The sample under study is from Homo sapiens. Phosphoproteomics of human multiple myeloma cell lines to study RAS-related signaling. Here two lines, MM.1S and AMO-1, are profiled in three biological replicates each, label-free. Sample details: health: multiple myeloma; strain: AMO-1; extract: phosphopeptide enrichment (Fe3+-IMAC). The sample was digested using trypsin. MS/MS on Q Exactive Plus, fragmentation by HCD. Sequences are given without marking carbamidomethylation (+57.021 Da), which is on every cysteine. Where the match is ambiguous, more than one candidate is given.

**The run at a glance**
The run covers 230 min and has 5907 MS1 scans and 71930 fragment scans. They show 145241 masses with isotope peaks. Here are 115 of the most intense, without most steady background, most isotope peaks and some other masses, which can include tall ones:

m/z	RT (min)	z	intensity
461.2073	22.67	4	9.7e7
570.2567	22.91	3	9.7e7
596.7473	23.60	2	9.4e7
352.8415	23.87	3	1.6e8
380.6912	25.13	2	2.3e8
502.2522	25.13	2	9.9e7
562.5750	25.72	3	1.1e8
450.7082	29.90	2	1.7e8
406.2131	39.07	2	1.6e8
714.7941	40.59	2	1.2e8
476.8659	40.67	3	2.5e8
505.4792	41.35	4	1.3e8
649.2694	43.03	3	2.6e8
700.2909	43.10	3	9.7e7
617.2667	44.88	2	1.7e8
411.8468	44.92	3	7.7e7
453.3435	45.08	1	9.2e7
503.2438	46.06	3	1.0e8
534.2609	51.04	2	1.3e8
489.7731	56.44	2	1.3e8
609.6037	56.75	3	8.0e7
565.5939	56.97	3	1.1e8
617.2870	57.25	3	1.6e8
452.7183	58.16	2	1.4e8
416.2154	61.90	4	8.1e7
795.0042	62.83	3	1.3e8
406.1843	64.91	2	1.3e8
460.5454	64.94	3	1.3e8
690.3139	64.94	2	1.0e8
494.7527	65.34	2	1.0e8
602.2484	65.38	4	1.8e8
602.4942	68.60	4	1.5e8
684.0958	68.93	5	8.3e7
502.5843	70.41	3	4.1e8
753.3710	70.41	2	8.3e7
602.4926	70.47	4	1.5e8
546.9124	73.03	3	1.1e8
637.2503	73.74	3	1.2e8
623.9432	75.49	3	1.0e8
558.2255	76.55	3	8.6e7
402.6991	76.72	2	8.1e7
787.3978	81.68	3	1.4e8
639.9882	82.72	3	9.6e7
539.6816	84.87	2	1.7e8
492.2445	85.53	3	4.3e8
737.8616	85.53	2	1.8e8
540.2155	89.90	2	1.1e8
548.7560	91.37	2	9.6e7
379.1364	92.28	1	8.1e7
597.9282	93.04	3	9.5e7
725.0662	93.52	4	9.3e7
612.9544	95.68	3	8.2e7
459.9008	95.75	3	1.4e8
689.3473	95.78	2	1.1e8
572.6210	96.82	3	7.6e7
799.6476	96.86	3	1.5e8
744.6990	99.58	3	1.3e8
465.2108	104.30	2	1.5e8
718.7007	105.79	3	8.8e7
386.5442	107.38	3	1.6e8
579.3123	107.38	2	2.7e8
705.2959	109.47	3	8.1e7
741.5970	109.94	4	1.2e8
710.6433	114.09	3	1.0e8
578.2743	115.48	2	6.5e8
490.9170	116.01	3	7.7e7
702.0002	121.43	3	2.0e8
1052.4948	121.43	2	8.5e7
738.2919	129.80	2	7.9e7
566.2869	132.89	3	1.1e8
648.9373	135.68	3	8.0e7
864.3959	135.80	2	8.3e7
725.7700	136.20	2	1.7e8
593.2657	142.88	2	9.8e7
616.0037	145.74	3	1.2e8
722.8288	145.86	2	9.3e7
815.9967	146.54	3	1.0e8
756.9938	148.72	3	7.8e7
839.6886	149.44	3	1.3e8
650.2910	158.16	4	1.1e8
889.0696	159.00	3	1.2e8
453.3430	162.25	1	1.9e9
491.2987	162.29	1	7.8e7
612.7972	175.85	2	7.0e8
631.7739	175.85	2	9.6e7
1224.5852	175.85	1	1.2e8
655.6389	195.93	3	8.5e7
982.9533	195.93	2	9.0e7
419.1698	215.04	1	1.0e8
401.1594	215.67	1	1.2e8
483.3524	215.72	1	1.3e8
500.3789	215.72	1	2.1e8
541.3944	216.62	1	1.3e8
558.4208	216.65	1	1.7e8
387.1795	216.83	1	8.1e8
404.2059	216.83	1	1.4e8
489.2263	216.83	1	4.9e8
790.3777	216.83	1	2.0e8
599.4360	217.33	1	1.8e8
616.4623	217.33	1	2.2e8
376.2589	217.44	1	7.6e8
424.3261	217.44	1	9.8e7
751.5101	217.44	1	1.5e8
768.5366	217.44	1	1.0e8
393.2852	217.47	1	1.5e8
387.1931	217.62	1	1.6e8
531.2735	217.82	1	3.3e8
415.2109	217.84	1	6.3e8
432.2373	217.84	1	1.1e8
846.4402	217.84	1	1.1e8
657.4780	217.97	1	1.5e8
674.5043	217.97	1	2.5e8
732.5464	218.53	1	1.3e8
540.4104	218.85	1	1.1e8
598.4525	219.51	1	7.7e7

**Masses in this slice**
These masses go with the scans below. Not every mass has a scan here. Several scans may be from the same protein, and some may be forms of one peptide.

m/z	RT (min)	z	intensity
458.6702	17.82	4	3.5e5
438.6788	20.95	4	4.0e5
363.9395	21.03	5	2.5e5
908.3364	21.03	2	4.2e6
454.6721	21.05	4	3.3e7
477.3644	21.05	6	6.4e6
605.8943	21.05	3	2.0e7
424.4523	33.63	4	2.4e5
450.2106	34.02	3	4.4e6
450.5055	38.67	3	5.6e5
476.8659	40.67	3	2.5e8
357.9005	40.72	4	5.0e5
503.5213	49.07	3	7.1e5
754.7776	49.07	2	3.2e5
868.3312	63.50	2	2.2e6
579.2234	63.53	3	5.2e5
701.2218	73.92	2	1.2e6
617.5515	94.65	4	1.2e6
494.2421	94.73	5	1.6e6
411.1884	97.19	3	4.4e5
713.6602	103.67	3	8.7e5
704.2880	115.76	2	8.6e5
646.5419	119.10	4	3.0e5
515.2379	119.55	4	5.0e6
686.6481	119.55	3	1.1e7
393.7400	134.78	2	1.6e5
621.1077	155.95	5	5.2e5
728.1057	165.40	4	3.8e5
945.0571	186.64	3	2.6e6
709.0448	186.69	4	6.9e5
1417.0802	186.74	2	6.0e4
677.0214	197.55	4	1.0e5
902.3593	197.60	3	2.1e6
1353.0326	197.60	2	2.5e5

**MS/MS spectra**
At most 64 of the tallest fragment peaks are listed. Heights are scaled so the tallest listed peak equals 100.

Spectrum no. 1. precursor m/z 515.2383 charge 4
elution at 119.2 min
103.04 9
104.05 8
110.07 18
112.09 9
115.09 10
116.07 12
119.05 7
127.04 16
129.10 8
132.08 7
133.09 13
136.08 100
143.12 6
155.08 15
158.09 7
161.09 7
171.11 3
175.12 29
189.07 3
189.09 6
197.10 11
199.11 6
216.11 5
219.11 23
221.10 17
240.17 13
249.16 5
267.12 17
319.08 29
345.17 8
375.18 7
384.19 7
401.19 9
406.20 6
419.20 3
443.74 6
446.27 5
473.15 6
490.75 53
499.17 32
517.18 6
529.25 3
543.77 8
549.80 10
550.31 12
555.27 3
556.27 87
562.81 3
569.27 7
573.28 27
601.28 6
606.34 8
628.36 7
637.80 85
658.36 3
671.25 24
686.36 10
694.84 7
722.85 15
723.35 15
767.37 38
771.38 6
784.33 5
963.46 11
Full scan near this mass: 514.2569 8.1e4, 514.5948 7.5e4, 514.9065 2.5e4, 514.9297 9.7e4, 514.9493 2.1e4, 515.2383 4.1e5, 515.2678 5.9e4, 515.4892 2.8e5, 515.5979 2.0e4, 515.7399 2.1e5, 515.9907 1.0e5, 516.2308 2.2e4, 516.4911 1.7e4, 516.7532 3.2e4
Interpreted peaks: 136.08 [imm. Y] | 556.27 [y10++] | 637.80 [y11++] | 490.75 [y9++] | 767.37 [y7] | 499.17 [b4-H2O] | 319.08 [b2] | 175.12 [y1] | 573.28 [b6-H3PO4] | 671.25 [b6] | 110.07 [imm. H] | 221.10 [b2-H3PO4] | 723.35 [y13++ isotope] | 155.08 [PG internal] | 722.85 [y13++] | 963.46 [y9-NH3] | 686.36 [b7-H3PO4] | 112.09 [imm. R-NH3] | 104.05 [imm. M] | 345.17 [MGR internal] | 158.09 [y1-NH3] | 569.27 [y5] | 384.19 [y7++] | 199.11 [PT internal] | 406.20 [y4] | 143.12 [GI-CO internal] | 771.38 [y14++] | 517.18 [b4] | 784.33 [b7] | 419.20 [b4-H3PO4] | 171.11 [GI internal] | 189.07 [MG internal]
Peptide call: HT[Phospho]PTPGIYMGRPTYGSSR (prob. 0.99)

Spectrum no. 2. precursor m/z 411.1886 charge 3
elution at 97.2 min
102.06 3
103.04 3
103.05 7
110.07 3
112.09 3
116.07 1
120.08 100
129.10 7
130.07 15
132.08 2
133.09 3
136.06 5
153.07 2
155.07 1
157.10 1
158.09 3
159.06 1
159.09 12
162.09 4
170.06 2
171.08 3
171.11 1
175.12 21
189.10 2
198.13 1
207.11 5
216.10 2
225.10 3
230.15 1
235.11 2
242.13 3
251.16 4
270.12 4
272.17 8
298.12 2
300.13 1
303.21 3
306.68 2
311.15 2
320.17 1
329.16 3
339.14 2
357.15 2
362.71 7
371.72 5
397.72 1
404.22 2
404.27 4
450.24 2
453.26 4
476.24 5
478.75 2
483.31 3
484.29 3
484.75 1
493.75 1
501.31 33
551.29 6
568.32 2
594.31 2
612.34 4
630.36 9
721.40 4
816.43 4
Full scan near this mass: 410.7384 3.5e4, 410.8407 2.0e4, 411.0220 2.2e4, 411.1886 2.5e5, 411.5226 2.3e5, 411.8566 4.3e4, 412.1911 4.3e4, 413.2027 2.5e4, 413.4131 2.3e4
Interpreted peaks: 120.08 [imm. F] | 501.31 [y4] | 175.12 [y1] | 159.09 [imm. W] | 630.36 [y5] | 207.11 [a2] | 251.16 [y4++] | 816.43 [y6] | 612.34 [y5-H2O] | 484.29 [y4-NH3] | 102.06 [imm. E] | 303.21 [y2] | 112.09 [imm. R-NH3] | 158.09 [y1-NH3] | 483.31 [y4-H2O] | 306.68 [y5-H2O++] | 235.11 [b2] | 450.24 [y7-H3PO4++] | 230.15 [TK internal] | 493.75 [y8-H3PO4++]
Peptide call: FST[Phospho]WEPTKR (prob. 0.95)

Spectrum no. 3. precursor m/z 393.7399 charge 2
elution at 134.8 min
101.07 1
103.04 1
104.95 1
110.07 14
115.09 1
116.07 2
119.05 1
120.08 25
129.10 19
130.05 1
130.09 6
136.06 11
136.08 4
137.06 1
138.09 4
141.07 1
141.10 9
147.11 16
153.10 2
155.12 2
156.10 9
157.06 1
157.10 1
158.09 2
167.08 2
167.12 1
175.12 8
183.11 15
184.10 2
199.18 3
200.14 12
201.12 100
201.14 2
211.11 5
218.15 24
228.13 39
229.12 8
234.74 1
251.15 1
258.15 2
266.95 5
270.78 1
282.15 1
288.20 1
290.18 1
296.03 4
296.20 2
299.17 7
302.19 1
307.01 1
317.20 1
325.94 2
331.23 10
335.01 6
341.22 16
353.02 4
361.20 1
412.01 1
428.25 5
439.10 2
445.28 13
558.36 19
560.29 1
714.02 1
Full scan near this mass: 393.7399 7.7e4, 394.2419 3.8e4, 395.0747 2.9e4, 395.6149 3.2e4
Interpreted peaks: 201.12 [a2] | 228.13 [IN internal] | 218.15 [y2] | 129.10 [y1-H2O] | 558.36 [y5] | 341.22 [LIN internal] | 147.11 [y1] | 445.28 [y4] | 200.14 [y2-H2O] | 331.23 [y3] | 229.12 [b2] | 299.17 [NLA internal] | 130.09 [y1-NH3] | 428.25 [y4-NH3] | 211.11 [b2-H2O]
Peptide call: DLINLAK (prob. 0.90)

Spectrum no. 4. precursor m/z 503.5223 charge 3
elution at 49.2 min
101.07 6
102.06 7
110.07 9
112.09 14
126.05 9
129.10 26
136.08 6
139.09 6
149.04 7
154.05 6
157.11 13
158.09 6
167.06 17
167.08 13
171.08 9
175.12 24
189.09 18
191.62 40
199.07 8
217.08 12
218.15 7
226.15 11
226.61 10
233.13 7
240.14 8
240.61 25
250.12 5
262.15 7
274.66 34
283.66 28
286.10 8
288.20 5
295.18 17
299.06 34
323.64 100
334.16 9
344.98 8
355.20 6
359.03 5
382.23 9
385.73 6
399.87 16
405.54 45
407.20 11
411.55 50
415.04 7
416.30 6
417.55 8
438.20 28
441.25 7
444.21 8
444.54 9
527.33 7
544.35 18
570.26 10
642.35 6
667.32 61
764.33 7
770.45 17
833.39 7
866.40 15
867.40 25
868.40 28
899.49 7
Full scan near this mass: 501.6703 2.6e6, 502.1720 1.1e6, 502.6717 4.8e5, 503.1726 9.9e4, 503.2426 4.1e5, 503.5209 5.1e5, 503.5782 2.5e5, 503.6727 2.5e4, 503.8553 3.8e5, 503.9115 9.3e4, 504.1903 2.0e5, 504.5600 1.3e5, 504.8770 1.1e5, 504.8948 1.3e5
Interpreted peaks: 323.64 [b5-H3PO4++] | 667.32 [y5-H3PO4] | 191.62 [b3-H3PO4++] | 240.61 [b3++] | 175.12 [y1] | 112.09 [imm. R-NH3] | 157.11 [b2++] | 407.20 [y3-H3PO4] | 570.26 [y4-H3PO4] | 382.23 [b3-H3PO4] | 334.16 [y5-H3PO4++] | 240.14 [b4-H3PO4++] | 136.08 [imm. Y] | 158.09 [y1-NH3]
Peptide call: RRS[Phospho]PS[Phospho]PYYS[Phospho]R (prob. 0.99)

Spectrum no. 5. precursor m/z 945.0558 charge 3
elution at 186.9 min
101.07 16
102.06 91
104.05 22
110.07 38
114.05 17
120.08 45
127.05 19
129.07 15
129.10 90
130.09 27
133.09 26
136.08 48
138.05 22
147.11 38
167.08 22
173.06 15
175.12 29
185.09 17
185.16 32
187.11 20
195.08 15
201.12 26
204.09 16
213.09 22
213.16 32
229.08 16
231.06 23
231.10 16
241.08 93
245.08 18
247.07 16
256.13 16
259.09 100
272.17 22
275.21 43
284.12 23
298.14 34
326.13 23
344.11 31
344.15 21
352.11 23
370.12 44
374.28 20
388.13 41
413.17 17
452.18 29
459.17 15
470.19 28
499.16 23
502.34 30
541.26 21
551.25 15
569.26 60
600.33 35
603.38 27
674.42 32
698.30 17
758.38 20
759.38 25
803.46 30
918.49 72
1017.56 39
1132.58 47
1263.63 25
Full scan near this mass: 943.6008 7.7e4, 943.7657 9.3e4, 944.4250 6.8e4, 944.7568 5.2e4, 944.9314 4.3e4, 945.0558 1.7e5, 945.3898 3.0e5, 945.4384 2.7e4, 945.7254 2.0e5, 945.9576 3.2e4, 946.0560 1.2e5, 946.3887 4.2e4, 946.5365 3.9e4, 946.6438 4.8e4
Interpreted peaks: 102.06 [imm. E] | 129.10 [y1-H2O] | 918.49 [y9] | 569.26 [b6-H3PO4] | 1132.58 [y11] | 370.12 [EEE-H2O internal] | 275.21 [y2] | 388.13 [EEE internal] | 1017.56 [y10] | 147.11 [y1] | 674.42 [y7] | 502.34 [y5] | 803.46 [y8] | 470.19 [b5-H3PO4] | 130.09 [y1-NH3] | 603.38 [y6] | 1263.63 [y12] | 326.13 [DVE-H2O internal] | 104.05 [imm. M] | 344.15 [DVE internal] | 374.28 [y3] | 698.30 [b7-H3PO4] | 459.17 [DVDE internal] | 173.06 [b2]
Peptide call: GDLS[Phospho]DVEEEEEEEMDVDEATGAVKK (prob. 0.99)

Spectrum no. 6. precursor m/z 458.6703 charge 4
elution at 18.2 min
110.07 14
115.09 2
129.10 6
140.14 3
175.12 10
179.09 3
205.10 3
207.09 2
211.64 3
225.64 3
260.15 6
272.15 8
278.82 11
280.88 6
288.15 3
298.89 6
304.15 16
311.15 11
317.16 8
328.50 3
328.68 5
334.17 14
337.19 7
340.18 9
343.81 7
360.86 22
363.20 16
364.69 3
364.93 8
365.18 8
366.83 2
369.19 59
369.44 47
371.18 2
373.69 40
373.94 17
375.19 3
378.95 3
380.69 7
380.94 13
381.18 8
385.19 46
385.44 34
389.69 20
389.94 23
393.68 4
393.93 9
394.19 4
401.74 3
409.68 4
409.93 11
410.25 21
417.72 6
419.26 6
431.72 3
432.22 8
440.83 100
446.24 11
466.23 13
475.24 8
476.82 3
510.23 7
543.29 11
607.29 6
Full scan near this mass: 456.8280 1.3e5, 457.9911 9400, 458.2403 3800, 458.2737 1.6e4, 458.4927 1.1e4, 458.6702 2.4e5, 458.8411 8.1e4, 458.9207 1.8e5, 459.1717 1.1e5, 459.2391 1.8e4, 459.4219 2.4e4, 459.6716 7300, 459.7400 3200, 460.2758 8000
Interpreted peaks: 363.20 [y3] | 304.15 [y5++] | 110.07 [imm. H] | 446.24 [y4-CH4SO] | 543.29 [y5-CH4SO] | 175.12 [y1] | 272.15 [y5-CH4SO++] | 510.23 [y4] | 607.29 [y5] | 260.15 [b4-H3PO4++] | 328.68 [b5-H3PO4++] | 225.64 [b3++]
Peptide call: RRHS[Phospho]HS[Phospho]HS[Phospho]PM[Oxidation]STR (prob. 0.80) or none of these (prob. 0.20)

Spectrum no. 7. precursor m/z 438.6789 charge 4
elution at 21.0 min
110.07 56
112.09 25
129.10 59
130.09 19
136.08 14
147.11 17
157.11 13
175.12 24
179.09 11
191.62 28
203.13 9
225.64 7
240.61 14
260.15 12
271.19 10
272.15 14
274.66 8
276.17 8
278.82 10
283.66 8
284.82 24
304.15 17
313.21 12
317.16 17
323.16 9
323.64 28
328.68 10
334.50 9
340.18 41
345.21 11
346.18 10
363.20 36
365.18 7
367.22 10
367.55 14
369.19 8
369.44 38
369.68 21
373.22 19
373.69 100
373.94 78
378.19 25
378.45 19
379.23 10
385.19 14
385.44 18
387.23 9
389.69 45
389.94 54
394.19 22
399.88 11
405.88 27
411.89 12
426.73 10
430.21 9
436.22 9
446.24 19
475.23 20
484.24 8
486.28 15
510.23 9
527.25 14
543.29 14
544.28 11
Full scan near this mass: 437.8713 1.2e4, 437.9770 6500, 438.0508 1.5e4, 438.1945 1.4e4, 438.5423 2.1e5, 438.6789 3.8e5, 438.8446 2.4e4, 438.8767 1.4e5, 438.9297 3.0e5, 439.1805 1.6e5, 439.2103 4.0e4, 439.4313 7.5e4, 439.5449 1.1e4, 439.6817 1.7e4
Interpreted peaks: 110.07 [imm. H] | 363.20 [y3] | 112.09 [imm. R-NH3] | 175.12 [y1] | 446.24 [y4-CH4SO] | 304.15 [y5++] | 543.29 [y5-CH4SO] | 272.15 [y5-CH4SO++] | 157.11 [b2++] | 313.21 [b2] | 260.15 [b4-H3PO4++] | 328.68 [b5-H3PO4++] | 510.23 [y4] | 276.17 [y2] | 225.64 [b3++]
Peptide call: RRHS[Phospho]HSHS[Phospho]PM[Oxidation]STR (prob. 0.70) or RRHS[Phospho]HS[Phospho]HSPM[Oxidation]STR (prob. 0.25) or RRHSHS[Phospho]HS[Phospho]PM[Oxidation]STR (prob. 0.05)

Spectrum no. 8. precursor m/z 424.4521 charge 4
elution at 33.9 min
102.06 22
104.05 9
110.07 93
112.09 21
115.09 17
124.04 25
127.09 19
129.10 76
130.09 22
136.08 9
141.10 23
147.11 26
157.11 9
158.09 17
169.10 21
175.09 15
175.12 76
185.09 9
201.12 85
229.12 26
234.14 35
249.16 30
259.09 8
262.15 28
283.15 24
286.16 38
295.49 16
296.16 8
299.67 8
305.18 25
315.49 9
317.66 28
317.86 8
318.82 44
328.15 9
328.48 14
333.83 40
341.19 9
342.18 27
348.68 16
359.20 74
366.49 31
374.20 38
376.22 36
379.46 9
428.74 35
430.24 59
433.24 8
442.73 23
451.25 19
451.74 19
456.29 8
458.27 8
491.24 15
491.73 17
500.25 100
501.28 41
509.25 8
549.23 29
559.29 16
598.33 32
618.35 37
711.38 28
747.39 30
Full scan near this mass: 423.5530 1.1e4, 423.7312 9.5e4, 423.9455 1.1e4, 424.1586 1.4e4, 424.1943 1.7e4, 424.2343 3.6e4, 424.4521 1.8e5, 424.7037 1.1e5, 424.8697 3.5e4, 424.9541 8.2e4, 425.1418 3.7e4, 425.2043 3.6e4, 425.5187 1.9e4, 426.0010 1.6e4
Interpreted peaks: 500.25 [b8-H3PO4++] | 110.07 [imm. H] | 175.12 [y1] | 359.20 [y3] | 430.24 [y4] | 501.28 [y5] | 374.20 [b6-H3PO4++] | 598.33 [y6] | 366.49 [b8+++] | 747.39 [b6-H3PO4] | 549.23 [b8++] | 317.66 [b5-H3PO4++] | 262.15 [y2] | 342.18 [y3-NH3] | 283.15 [b4++] | 442.73 [b7-H3PO4++] | 141.10 [PA-CO internal] | 112.09 [imm. R-NH3] | 169.10 [PA internal] | 158.09 [y1-NH3] | 491.73 [b7++] | 341.19 [y3-H2O] | 328.15 [b7+++] | 157.11 [b2++] | 185.09 [PS internal] | 299.67 [y6++] | 433.24 [b3-NH3]
Peptide call: RRHDS[Phospho]LHDPAAPSR (prob. 0.99)

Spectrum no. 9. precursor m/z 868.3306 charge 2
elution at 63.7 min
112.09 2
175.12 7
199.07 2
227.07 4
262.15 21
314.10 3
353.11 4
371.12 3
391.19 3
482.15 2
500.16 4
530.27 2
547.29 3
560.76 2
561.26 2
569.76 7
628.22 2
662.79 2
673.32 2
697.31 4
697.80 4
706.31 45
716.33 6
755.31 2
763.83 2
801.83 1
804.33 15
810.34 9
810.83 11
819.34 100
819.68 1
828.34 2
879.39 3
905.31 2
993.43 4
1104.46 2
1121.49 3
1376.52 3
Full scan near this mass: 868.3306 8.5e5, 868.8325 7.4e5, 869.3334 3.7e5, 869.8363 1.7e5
Interpreted peaks: 819.34 [precursor-H3PO4++] | 706.31 [y12++] | 262.15 [y2] | 569.76 [y9++] | 175.12 [y1] | 716.33 [y6-NH3] | 227.07 [b2-H3PO4] | 500.16 [b5-H3PO4] | 697.31 [y12-H2O++] | 993.43 [y8-NH3] | 697.80 [y12-NH3++] | 1376.52 [b12-H3PO4] | 314.10 [b3-H3PO4] | 371.12 [b4-H3PO4] | 391.19 [y3] | 1121.49 [y9-NH3] | 547.29 [y4] | 879.39 [y7-NH3] | 755.31 [y13-NH3++] | 561.26 [y9-H2O++ isotope] | 530.27 [y4-NH3] | 662.79 [y11++] | 112.09 [imm. R-NH3] | 628.22 [b6-H3PO4] | 560.76 [y9-H2O++] | 763.83 [y13++]
Peptide call: [Acetyl]-S[Phospho]DSGEQNYGERESR (prob. 0.98)

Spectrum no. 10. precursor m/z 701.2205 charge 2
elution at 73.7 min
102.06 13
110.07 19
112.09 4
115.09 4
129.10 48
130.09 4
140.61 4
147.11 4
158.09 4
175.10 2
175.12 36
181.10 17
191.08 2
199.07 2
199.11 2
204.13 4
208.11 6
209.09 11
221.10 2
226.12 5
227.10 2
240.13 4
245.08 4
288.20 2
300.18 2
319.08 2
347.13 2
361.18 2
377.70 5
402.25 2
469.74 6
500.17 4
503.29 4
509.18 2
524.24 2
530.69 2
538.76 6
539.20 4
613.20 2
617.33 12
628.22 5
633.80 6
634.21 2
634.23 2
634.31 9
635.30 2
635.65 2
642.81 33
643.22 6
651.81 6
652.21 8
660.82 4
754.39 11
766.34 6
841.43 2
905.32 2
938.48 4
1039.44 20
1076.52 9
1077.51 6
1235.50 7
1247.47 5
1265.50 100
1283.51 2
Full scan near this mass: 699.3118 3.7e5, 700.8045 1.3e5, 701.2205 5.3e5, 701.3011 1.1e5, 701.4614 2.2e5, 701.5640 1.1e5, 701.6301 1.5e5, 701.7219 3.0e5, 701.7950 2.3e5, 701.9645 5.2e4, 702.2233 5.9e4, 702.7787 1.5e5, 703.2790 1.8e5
Interpreted peaks: 175.12 [y1] | 102.06 [imm. E] | 766.34 [y6] | 158.09 [y1-NH3] | 112.09 [imm. R-NH3] | 361.18 [y3] | 524.24 [y4]
Peptide call: S[Phospho]DS[Phospho]GEQNYGER (prob. 0.90)

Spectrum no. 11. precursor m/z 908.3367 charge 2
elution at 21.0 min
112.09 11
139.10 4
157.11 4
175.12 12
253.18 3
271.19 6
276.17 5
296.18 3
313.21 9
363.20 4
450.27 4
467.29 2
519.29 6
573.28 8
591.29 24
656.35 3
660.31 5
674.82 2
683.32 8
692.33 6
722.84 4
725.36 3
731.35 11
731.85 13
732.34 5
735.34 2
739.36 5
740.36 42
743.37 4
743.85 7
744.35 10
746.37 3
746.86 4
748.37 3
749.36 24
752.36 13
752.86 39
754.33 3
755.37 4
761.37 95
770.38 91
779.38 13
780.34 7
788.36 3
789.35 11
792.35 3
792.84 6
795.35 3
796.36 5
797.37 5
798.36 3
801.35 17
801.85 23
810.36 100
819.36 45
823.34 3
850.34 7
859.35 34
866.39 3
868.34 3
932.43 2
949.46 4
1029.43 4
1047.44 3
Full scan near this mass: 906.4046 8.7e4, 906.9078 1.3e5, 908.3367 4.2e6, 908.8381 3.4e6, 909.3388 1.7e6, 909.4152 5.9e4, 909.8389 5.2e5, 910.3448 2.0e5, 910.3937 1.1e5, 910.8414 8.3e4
Interpreted peaks: 859.35 [precursor-H3PO4++] | 591.29 [y5] | 175.12 [y1] | 112.09 [imm. R-NH3] | 313.21 [b2] | 573.28 [y5-H2O] | 519.29 [b4-H3PO4] | 797.37 [y7-H3PO4] | 276.17 [y2] | 660.31 [y6-H3PO4] | 363.20 [y3] | 450.27 [b3] | 157.11 [y1-H2O] | 296.18 [b2-NH3] | 656.35 [b5-H3PO4] | 823.34 [b6-H3PO4] | 754.33 [b5]
Peptide call: RRHS[Phospho]HS[Phospho]HS[Phospho]PMSTR (prob. 0.98)

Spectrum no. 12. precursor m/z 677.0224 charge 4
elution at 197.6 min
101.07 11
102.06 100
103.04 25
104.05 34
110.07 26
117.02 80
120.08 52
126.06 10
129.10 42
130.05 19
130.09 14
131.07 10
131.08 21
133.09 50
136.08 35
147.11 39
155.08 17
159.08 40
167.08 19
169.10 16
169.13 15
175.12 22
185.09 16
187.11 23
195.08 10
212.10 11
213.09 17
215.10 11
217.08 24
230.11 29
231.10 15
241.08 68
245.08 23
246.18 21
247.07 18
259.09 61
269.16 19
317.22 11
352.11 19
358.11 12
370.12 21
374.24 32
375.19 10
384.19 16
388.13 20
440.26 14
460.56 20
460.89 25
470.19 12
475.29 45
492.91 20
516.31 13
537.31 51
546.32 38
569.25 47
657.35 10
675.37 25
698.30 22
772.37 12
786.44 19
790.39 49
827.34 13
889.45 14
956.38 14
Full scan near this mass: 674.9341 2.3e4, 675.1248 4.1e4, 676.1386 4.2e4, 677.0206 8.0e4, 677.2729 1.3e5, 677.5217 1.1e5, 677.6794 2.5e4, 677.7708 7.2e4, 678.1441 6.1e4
Against scan 5, the neutral mass is about 128.09 Da lighter. The peaks in common include that scan's y1. Moved by the same mass: that scan's y6 to 475.29 (y5 here), y7 to 546.32 (y6 here), y8 to 675.37 (y7 here), y9 to 790.39 (y8 here).
Interpreted peaks: 102.06 [imm. E] | 790.39 [y8] | 569.25 [b6-H3PO4] | 475.29 [y5] | 129.10 [y1-H2O] | 147.11 [y1] | 546.32 [y6] | 104.05 [imm. M] | 374.24 [y4] | 230.11 [ATG internal] | 675.37 [y7] | 698.30 [b7-H3PO4] | 246.18 [y2] | 370.12 [EEE-H2O internal] | 388.13 [EEE internal] | 130.09 [y1-NH3] | 956.38 [b9-H3PO4] | 827.34 [b8-H3PO4] | 470.19 [b5-H3PO4] | 212.10 [ATG-H2O internal] | 317.22 [y3] | 657.35 [y7-H2O]
Peptide call: GDLS[Phospho]DVEEEEEEEMDVDEATGAVK (prob. 0.99)

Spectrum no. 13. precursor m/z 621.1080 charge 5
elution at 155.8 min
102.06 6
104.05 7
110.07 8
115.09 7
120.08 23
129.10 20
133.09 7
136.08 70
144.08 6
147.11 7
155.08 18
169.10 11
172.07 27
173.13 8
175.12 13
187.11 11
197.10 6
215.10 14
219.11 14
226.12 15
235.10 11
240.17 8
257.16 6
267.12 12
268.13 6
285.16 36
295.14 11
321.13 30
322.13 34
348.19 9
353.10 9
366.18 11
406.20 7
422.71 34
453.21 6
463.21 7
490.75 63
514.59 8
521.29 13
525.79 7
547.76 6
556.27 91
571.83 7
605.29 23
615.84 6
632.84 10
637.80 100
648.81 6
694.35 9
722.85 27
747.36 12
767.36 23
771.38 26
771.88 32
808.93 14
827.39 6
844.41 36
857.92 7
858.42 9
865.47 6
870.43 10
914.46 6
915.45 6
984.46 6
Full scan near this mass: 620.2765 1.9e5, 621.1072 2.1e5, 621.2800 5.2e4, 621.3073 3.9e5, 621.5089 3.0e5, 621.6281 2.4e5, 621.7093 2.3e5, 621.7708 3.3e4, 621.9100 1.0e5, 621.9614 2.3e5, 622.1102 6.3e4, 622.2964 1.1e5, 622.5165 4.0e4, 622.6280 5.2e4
Interpreted peaks: 637.80 [y11++] | 556.27 [y10++] | 136.08 [imm. Y] | 490.75 [y9++] | 771.88 [b13-H2O++] | 722.85 [y13++] | 771.38 [y14++] | 120.08 [imm. F] | 767.36 [y7] | 155.08 [PG internal] | 215.10 [b2] | 808.93 [b15-H3PO4++] | 175.12 [y1] | 187.11 [a2] | 632.84 [b11-H3PO4++] | 870.43 [y16++] | 348.19 [FSI internal] | 858.42 [b15++ isotope] | 694.35 [y12++] | 514.59 [y14+++] | 110.07 [imm. H] | 463.21 [DFSI internal] | 406.20 [y4] | 857.92 [b15++] | 104.05 [imm. M] | 865.47 [b16-H3PO4++] | 914.46 [b16++] | 547.76 [y10-NH3++]
Peptide call: VDFSITKRPHT[Phospho]PTPGIYMGRPTYGSSR (prob. 0.40) or VDFS[Phospho]ITKRPHTPTPGIYMGRPTYGSSR (prob. 0.30) or VDFSIT[Phospho]KRPHTPTPGIYMGRPTYGSSR (prob. 0.15)

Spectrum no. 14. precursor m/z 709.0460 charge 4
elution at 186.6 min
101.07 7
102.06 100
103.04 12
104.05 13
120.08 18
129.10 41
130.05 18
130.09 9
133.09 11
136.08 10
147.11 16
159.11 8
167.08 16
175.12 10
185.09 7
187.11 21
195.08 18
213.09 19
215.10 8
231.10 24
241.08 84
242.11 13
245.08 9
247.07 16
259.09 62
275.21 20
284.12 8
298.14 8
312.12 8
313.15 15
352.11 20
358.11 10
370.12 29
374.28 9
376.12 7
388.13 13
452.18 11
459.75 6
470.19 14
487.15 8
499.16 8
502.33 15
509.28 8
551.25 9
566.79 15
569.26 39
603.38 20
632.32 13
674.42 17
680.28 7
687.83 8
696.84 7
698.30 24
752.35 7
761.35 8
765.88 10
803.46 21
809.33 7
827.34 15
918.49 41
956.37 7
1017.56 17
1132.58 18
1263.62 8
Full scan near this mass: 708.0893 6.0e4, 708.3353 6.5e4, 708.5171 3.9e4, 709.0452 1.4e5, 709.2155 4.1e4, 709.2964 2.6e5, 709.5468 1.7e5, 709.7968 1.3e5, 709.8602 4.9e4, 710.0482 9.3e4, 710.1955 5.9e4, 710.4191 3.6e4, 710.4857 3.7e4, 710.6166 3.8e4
Same neutral mass as scan 5, at another charge and at about the same time. The peaks in common include scan 5's y5, y6, y7, y8, y9, y10, y11 and y12.
Interpreted peaks: 102.06 [imm. E] | 129.10 [y1-H2O] | 918.49 [y9] | 569.26 [b6-H3PO4] | 370.12 [EEE-H2O internal] | 698.30 [b7-H3PO4] | 803.46 [y8] | 275.21 [y2] | 603.38 [y6] | 1132.58 [y11] | 674.42 [y7] | 1017.56 [y10] | 147.11 [y1] | 566.79 [y11++] | 827.34 [b8-H3PO4] | 502.33 [y5] | 470.19 [b5-H3PO4] | 632.32 [y12++] | 104.05 [imm. M] | 388.13 [EEE internal] | 358.11 [EMD-H2O internal] | 374.28 [y3] | 130.09 [y1-NH3] | 1263.62 [y12] | 761.35 [y14++] | 509.28 [y10++] | 687.83 [y13-H2O++] | 752.35 [y14-H2O++] | 956.37 [b9-H3PO4] | 696.84 [y13++] | 376.12 [EMD internal] | 459.75 [y9++]
Peptide call: GDLS[Phospho]DVEEEEEEEMDVDEATGAVKK (prob. 0.99)

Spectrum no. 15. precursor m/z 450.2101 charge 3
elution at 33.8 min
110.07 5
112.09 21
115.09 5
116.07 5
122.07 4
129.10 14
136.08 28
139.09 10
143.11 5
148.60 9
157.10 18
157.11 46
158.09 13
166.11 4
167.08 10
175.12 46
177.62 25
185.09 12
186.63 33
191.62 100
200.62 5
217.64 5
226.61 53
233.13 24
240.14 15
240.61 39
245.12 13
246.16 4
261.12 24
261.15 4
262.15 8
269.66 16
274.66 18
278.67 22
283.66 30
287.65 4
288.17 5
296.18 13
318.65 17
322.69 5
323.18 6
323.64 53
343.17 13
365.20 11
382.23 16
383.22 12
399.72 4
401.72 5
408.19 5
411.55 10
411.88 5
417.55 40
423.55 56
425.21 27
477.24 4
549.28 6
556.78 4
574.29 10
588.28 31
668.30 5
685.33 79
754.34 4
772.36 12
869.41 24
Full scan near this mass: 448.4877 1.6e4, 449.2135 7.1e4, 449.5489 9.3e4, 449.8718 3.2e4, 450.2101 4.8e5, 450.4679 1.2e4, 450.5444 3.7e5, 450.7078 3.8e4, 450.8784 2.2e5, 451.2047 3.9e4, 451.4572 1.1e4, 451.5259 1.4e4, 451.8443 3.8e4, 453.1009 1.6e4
Relative to scan 4, the neutral mass is about 159.94 Da lighter. Shared peaks include that scan's b2++, b3++ and y1.
Interpreted peaks: 191.62 [b3-H3PO4++] | 685.33 [y5] | 323.64 [b5-H2O++] | 157.11 [b2++] | 175.12 [y1] | 417.55 [precursor-H3PO4+++] | 240.61 [b3++] | 588.28 [y4] | 283.66 [b5-H3PO4++] | 136.08 [imm. Y] | 425.21 [y3] | 261.12 [PY internal] | 869.41 [y7] | 233.13 [PY-CO internal] | 112.09 [imm. R-NH3] | 157.10 [PS-CO internal] | 382.23 [b3-H3PO4] | 240.14 [b4-H3PO4++] | 245.12 [y2-NH3] | 296.18 [b2-NH3] | 158.09 [y1-NH3] | 343.17 [y5++] | 185.09 [PS internal] | 772.36 [y6] | 167.08 [PS-H2O internal] | 148.60 [b2-NH3++] | 262.15 [y2] | 668.30 [y5-NH3] | 408.19 [y3-NH3]
Peptide call: RRS[Phospho]PSPYYSR (prob. 0.99)

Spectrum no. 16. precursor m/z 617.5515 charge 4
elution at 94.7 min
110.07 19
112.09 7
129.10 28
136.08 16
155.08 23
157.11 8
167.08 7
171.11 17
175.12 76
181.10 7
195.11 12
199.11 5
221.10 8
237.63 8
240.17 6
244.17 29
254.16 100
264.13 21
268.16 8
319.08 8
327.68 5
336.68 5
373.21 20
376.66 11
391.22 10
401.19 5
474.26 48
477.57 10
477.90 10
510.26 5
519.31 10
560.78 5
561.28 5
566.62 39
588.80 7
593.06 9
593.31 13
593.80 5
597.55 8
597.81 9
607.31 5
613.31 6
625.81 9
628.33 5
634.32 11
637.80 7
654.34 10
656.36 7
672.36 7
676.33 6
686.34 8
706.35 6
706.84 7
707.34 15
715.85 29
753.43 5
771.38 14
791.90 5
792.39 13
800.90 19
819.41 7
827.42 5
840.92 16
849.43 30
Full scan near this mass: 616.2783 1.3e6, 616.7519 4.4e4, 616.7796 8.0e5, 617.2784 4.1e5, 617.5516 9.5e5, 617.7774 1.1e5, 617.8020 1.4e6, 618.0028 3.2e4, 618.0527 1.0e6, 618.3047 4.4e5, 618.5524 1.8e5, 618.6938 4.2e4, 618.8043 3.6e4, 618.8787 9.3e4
Interpreted peaks: 254.16 [b2] | 175.12 [y1] | 474.26 [b4-H3PO4] | 566.62 [y15+++] | 849.43 [y15++] | 715.85 [y12++] | 155.08 [PG internal] | 373.21 [b3-H2O] | 110.07 [imm. H] | 800.90 [y14++] | 171.11 [GI internal] | 136.08 [imm. Y] | 840.92 [y15-NH3++] | 707.34 [y12-NH3++] | 593.31 [precursor-H3PO4++++ isotope] | 792.39 [y14-NH3++] | 634.32 [y11++] | 376.66 [b6-H2O++] | 477.90 [y12+++ isotope] | 391.22 [b3] | 477.57 [y12+++] | 593.06 [precursor-H3PO4++++] | 625.81 [y11-NH3++] | 237.63 [b4-H3PO4++] | 157.11 [y1-H2O] | 268.16 [PGI internal] | 319.08 [HT[Phospho] internal] | 112.09 [imm. R-NH3] | 706.84 [y12-H2O++] | 181.10 [PT-H2O internal] | 672.36 [b6-H3PO4] | 199.11 [PT internal] | 336.68 [b6-H3PO4++] | 791.90 [y14-H2O++]
Peptide call: RPHT[Phospho]PTPGIYMGRPTYGSSRR (prob. 0.80) or RPHTPT[Phospho]PGIYMGRPTYGSSRR (prob. 0.05)

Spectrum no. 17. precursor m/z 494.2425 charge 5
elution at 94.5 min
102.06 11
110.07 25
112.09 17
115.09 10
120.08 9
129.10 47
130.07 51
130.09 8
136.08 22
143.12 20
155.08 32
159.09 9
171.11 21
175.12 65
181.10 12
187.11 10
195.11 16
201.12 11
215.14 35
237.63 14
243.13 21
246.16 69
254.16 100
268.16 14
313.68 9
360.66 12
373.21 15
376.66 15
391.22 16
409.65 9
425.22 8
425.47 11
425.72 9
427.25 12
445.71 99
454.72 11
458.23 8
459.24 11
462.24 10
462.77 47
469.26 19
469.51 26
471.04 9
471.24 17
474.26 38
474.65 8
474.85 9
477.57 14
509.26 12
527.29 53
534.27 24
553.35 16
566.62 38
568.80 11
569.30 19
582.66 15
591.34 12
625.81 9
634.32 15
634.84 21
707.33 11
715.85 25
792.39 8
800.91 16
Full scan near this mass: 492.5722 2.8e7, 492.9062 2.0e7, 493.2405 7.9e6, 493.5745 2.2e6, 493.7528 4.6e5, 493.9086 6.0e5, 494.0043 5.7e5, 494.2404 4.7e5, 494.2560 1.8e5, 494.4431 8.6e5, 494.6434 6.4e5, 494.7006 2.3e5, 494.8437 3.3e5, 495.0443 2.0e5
Interpreted peaks: 254.16 [b2] | 175.12 [y1] | 474.26 [b4-H3PO4] | 566.62 [y15+++] | 110.07 [imm. H] | 715.85 [y12++] | 534.27 [y14+++] | 136.08 [imm. Y] | 112.09 [imm. R-NH3] | 391.22 [b3] | 800.91 [y14++] | 376.66 [b6-H2O++] | 634.32 [y11++] | 373.21 [b3-H2O] | 237.63 [b4-H3PO4++] | 477.57 [y12+++] | 268.16 [PGI internal] | 568.80 [y10++] | 707.33 [y12-NH3++] | 462.24 [y8++] | 187.11 [b3-H2O++] | 474.85 [precursor-H3PO4^5 isotope] | 625.81 [y11-NH3++] | 474.65 [precursor-H3PO4^5] | 792.39 [y14-NH3++]
Peptide call: RPHT[Phospho]PTPGIYMGRPTYGSSRR (prob. 0.95)

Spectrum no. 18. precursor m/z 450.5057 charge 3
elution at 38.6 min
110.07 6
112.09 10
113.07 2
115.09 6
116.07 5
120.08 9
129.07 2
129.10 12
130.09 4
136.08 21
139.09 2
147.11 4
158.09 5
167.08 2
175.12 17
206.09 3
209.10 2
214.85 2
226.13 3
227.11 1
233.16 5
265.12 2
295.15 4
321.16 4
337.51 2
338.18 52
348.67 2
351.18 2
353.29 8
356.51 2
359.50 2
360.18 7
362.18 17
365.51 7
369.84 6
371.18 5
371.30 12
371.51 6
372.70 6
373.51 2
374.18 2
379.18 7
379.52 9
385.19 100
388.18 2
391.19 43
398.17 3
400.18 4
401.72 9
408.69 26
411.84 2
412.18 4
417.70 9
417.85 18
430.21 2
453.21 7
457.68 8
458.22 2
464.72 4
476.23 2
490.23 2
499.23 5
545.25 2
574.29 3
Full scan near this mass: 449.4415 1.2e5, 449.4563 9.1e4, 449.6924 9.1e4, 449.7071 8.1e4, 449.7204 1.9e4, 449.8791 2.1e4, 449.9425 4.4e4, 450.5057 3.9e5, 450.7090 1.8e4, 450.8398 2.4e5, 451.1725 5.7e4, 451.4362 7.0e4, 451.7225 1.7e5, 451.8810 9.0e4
Interpreted peaks: 338.18 [y2] | 136.08 [imm. Y] | 417.85 [precursor-H3PO4+++] | 175.12 [y1] | 112.09 [imm. R-NH3] | 457.68 [b7-H3PO4++] | 453.21 [y3] | 158.09 [y1-NH3] | 321.16 [y2-NH3] | 464.72 [y7-H3PO4++] | 226.13 [b2-H3PO4] | 348.67 [y5++] | 430.21 [y6++]
Peptide call: S[Phospho]RS[Phospho]YSRDYR (prob. 0.65) or S[Phospho]RSYS[Phospho]RDYR (prob. 0.30)

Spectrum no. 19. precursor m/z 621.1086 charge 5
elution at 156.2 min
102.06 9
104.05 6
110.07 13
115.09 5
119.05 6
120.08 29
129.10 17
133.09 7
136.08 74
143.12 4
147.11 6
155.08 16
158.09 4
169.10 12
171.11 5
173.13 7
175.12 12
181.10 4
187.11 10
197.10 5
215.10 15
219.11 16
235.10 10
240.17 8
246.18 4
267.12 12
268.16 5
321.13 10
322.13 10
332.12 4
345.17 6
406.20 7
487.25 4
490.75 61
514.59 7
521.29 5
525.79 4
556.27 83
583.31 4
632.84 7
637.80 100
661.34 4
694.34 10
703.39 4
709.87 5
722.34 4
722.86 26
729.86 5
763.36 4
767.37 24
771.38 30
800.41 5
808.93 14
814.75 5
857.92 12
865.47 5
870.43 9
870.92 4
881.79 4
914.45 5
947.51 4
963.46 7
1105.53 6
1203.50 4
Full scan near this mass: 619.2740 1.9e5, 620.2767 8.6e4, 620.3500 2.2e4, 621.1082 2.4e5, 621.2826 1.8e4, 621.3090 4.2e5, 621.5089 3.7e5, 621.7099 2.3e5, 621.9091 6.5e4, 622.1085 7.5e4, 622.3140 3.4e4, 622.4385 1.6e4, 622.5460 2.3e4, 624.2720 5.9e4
Interpreted peaks: 637.80 [y11++] | 556.27 [y10++] | 136.08 [imm. Y] | 490.75 [y9++] | 771.38 [y14++] | 120.08 [imm. F] | 722.86 [y13++] | 767.37 [y7] | 155.08 [PG internal] | 215.10 [b2] | 808.93 [b15-H3PO4++] | 110.07 [imm. H] | 857.92 [b15++] | 175.12 [y1] | 187.11 [a2] | 694.34 [y12++] | 870.43 [y16++] | 406.20 [y4] | 514.59 [y14+++] | 632.84 [b11-H3PO4++] | 963.46 [y9-NH3] | 104.05 [imm. M] | 345.17 [MGR internal] | 171.11 [GI internal] | 865.47 [b16-H3PO4++] | 268.16 [PGI internal] | 914.45 [b16++] | 143.12 [GI-CO internal] | 487.25 [b12+++] | 158.09 [y1-NH3]
Peptide call: VDFSITKRPHT[Phospho]PTPGIYMGRPTYGSSR (prob. 0.45) or VDFS[Phospho]ITKRPHTPTPGIYMGRPTYGSSR (prob. 0.30) or VDFSIT[Phospho]KRPHTPTPGIYMGRPTYGSSR (prob. 0.15)

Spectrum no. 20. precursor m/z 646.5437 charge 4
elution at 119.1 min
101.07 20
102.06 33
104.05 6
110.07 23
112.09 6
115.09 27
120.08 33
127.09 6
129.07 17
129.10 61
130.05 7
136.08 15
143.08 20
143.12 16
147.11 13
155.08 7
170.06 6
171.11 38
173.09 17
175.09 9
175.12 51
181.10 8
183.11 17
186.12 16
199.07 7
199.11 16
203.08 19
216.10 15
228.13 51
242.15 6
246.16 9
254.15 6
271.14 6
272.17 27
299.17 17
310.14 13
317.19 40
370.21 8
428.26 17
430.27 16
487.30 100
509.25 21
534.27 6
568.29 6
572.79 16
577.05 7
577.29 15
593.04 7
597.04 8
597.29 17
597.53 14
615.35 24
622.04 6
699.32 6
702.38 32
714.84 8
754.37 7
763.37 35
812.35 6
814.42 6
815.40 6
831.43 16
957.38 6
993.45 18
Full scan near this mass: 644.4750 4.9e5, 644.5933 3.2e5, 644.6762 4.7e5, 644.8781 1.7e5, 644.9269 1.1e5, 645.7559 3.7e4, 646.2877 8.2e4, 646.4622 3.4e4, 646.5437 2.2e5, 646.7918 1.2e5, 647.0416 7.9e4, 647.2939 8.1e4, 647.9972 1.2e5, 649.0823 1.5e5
Interpreted peaks: 487.30 [y5] | 175.12 [y1] | 228.13 [b3] | 317.19 [y3] | 102.06 [imm. E] | 702.38 [y7] | 615.35 [y6] | 101.07 [a2] | 993.45 [y19-H3PO4++] | 299.17 [b4] | 129.07 [b2] | 831.43 [y8] | 430.27 [y4] | 246.16 [y2] | 370.21 [b5] | 242.15 [AVA internal] | 112.09 [imm. R-NH3]
Peptide call: GAVAAEGAS[Phospho]DTEREEPTESQGLAAR at M+1 (prob. 0.90)

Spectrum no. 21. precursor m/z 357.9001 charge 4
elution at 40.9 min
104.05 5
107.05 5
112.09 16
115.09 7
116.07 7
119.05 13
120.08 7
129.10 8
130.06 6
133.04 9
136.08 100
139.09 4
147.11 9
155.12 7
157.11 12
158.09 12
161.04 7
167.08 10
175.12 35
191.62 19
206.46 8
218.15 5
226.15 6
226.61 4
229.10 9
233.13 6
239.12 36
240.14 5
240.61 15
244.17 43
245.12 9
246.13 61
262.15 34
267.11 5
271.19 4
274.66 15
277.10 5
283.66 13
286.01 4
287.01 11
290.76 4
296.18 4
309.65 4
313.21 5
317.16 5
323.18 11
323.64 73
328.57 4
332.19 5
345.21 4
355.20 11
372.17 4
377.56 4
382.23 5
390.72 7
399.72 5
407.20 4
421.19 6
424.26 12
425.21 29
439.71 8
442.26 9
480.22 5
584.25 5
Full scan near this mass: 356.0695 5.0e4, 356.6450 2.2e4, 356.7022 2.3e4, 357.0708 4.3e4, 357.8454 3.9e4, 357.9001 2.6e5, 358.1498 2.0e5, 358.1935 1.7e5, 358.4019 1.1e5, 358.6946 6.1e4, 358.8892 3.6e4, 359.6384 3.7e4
Against scan 15, the neutral mass is about 79.96 Da heavier. The peaks in common include scan 15's b2++, b3++, y1, y2 and y3.
Interpreted peaks: 136.08 [imm. Y] | 323.64 [b5-H3PO4++] | 175.12 [y1] | 262.15 [y2] | 425.21 [y3] | 191.62 [b3-H3PO4++] | 112.09 [imm. R-NH3] | 240.61 [b3++] | 158.09 [y1-NH3] | 157.11 [b2++] | 245.12 [y2-NH3] | 382.23 [b3-H3PO4] | 240.14 [b4-H3PO4++] | 313.21 [b2] | 407.20 [y3-H2O] | 372.17 [b6-H3PO4++] | 296.18 [b2-NH3]
Peptide call: RRS[Phospho]PS[Phospho]PYYSR (prob. 0.85) or RRS[Phospho]PSPY[Phospho]YSR (prob. 0.15)

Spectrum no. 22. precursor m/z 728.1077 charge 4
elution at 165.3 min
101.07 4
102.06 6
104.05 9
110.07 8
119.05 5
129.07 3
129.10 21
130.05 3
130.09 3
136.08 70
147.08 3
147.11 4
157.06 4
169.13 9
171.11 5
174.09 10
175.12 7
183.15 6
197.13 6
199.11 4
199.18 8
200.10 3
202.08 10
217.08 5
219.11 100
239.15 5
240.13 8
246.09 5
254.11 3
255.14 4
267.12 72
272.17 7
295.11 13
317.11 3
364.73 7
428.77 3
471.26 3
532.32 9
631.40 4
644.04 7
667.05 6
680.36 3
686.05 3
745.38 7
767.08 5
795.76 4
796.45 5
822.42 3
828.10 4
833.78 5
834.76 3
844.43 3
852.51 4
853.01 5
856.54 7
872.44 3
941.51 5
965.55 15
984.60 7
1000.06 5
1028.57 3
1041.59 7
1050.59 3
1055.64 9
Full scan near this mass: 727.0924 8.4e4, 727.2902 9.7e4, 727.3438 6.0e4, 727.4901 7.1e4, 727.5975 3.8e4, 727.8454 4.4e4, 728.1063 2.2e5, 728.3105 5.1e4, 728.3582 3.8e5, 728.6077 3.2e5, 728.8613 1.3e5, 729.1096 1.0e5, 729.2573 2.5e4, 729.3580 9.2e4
Interpreted peaks: 267.12 [a2] | 136.08 [imm. Y] | 965.55 [y16++] | 295.11 [b2] | 174.09 [NS-CO internal] | 202.08 [NS internal] | 532.32 [y4] | 169.13 [PV-CO internal] | 104.05 [imm. M] | 1055.64 [y9] | 110.07 [imm. H] | 364.73 [y6++] | 856.54 [y7] | 644.04 [y16+++] | 175.12 [y1] | 272.17 [y2] | 984.60 [y8] | 102.06 [imm. E] | 197.13 [PV internal] | 1000.06 [y17-H3PO4++] | 217.08 [DT internal] | 853.01 [y14++ isotope] | 246.09 [MN internal] | 767.08 [y19+++] | 101.07 [imm. Q] | 255.14 [y2-NH3] | 631.40 [y5] | 852.51 [y14++] | 200.10 [AQ internal] | 317.11 [NSD internal] | 872.44 [y22+++] | 428.77 [y7++] | 1050.59 [y18-H3PO4++]
Peptide call: YMNSDTTS[Phospho]PELREHLAQKPVFLPR (prob. 0.95)

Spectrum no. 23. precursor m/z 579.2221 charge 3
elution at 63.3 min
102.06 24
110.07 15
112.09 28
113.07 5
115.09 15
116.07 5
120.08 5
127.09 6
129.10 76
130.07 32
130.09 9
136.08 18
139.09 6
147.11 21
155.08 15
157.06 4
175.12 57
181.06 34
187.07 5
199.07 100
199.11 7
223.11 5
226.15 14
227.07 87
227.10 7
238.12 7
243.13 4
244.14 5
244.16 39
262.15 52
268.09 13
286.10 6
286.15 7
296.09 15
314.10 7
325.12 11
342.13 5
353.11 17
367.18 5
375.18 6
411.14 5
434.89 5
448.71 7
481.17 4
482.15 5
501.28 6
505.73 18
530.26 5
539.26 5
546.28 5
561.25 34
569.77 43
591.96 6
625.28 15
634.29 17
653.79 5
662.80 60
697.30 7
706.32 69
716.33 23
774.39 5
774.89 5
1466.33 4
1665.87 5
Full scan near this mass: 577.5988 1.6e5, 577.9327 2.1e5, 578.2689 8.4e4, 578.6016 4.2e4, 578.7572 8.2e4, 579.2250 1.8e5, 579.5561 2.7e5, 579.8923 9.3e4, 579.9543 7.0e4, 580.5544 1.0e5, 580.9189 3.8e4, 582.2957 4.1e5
Same neutral mass as scan 9, at another charge and at about the same time. The peaks in common include that scan's y1, y2, y9++, y11++ and y12++.
Interpreted peaks: 227.07 [b2-H3PO4] | 706.32 [y12++] | 662.80 [y11++] | 175.12 [y1] | 262.15 [y2] | 569.77 [y9++] | 561.25 [y9-NH3++] | 112.09 [imm. R-NH3] | 102.06 [imm. E] | 716.33 [y6-NH3] | 505.73 [y8++] | 136.08 [imm. Y] | 634.29 [y10++] | 625.28 [y10-H2O++] | 286.15 [ER internal] | 448.71 [y7++] | 314.10 [b3-H3PO4] | 697.30 [y12-H2O++] | 530.26 [y4-NH3] | 367.18 [y6++] | 653.79 [y11-H2O++] | 244.14 [y2-H2O] | 187.07 [GE internal]
Peptide call: [Acetyl]-S[Phospho]DSGEQNYGERESR (prob. 0.95)

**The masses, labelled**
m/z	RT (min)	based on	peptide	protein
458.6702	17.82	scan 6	RRHS[Phospho]HS[Phospho]HS[Phospho]PM[Oxidation]STR (uncertain)	TRA2B, if the peptide is right
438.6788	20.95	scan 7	RRHS[Phospho]HSHS[Phospho]PM[Oxidation]STR (site uncertain)	TRA2B
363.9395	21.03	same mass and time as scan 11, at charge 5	RRHS[Phospho]HS[Phospho]HS[Phospho]PMSTR	TRA2B
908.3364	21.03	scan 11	RRHS[Phospho]HS[Phospho]HS[Phospho]PMSTR	TRA2B
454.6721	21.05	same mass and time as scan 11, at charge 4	RRHS[Phospho]HS[Phospho]HS[Phospho]PMSTR	TRA2B
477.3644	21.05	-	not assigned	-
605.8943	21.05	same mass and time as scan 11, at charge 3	RRHS[Phospho]HS[Phospho]HS[Phospho]PMSTR	TRA2B
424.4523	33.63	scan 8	RRHDS[Phospho]LHDPAAPSR	ANKS1A
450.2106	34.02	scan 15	RRS[Phospho]PSPYYSR	TRA2B (or a close relative)
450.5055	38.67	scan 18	S[Phospho]RS[Phospho]YSRDYR (site uncertain)	TRA2B
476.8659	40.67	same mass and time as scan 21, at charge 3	RRS[Phospho]PS[Phospho]PYYSR (site uncertain)	TRA2B (or a close relative)
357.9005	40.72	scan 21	RRS[Phospho]PS[Phospho]PYYSR (site uncertain)	TRA2B (or a close relative)
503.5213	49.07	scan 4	RRS[Phospho]PS[Phospho]PYYS[Phospho]R	TRA2B (or a close relative)
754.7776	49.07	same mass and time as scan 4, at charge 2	RRS[Phospho]PS[Phospho]PYYS[Phospho]R	TRA2B (or a close relative)
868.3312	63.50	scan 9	[Acetyl]-S[Phospho]DSGEQNYGERESR	TRA2B
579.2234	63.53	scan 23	[Acetyl]-S[Phospho]DSGEQNYGERESR	TRA2B
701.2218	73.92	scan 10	S[Phospho]DS[Phospho]GEQNYGER	TRA2B
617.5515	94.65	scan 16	RPHT[Phospho]PTPGIYMGRPTYGSSRR (site uncertain)	TRA2B
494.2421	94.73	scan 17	RPHT[Phospho]PTPGIYMGRPTYGSSRR	TRA2B
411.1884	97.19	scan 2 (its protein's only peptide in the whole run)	FST[Phospho]WEPTKR	USP22 (rests on one peptide)
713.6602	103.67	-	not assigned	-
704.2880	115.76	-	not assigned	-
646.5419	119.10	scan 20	GAVAAEGAS[Phospho]DTEREEPTESQGLAAR at M+1	PHRF1
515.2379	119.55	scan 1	HT[Phospho]PTPGIYMGRPTYGSSR	TRA2B
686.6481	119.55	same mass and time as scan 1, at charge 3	HT[Phospho]PTPGIYMGRPTYGSSR	TRA2B
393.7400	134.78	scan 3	DLINLAK	FBL
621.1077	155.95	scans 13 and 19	VDFSITKRPHT[Phospho]PTPGIYMGRPTYGSSR (site uncertain)	TRA2B
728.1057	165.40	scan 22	YMNSDTTS[Phospho]PELREHLAQKPVFLPR	SIN3A
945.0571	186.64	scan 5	GDLS[Phospho]DVEEEEEEEMDVDEATGAVKK	SIN3A
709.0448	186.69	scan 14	GDLS[Phospho]DVEEEEEEEMDVDEATGAVKK	SIN3A
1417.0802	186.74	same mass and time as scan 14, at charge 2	GDLS[Phospho]DVEEEEEEEMDVDEATGAVKK	SIN3A
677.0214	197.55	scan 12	GDLS[Phospho]DVEEEEEEEMDVDEATGAVK	SIN3A
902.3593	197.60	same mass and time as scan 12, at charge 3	GDLS[Phospho]DVEEEEEEEMDVDEATGAVK	SIN3A
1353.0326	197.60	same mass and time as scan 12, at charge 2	GDLS[Phospho]DVEEEEEEEMDVDEATGAVK	SIN3A

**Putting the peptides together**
- Scans 1, 4, 7, 9, 10, 11, 13, 15, 16, 17, 18, 19, 21 and 23: 8 peptides of Transformer-2 protein homolog beta (TRA2B, P62995). These scans cover residues 2-15, 83-104, 191-218 and 262-271 of its 288 residues. 1 of the peptides could also come from a close relative. Scan 6 may belong here too.
- Scans 5, 12, 14 and 22: 3 peptides of Paired amphipathic helix protein Sin3a (SIN3A, Q96ST3). These scans cover residues 829-853 and 1105-1128 of its 1273 residues.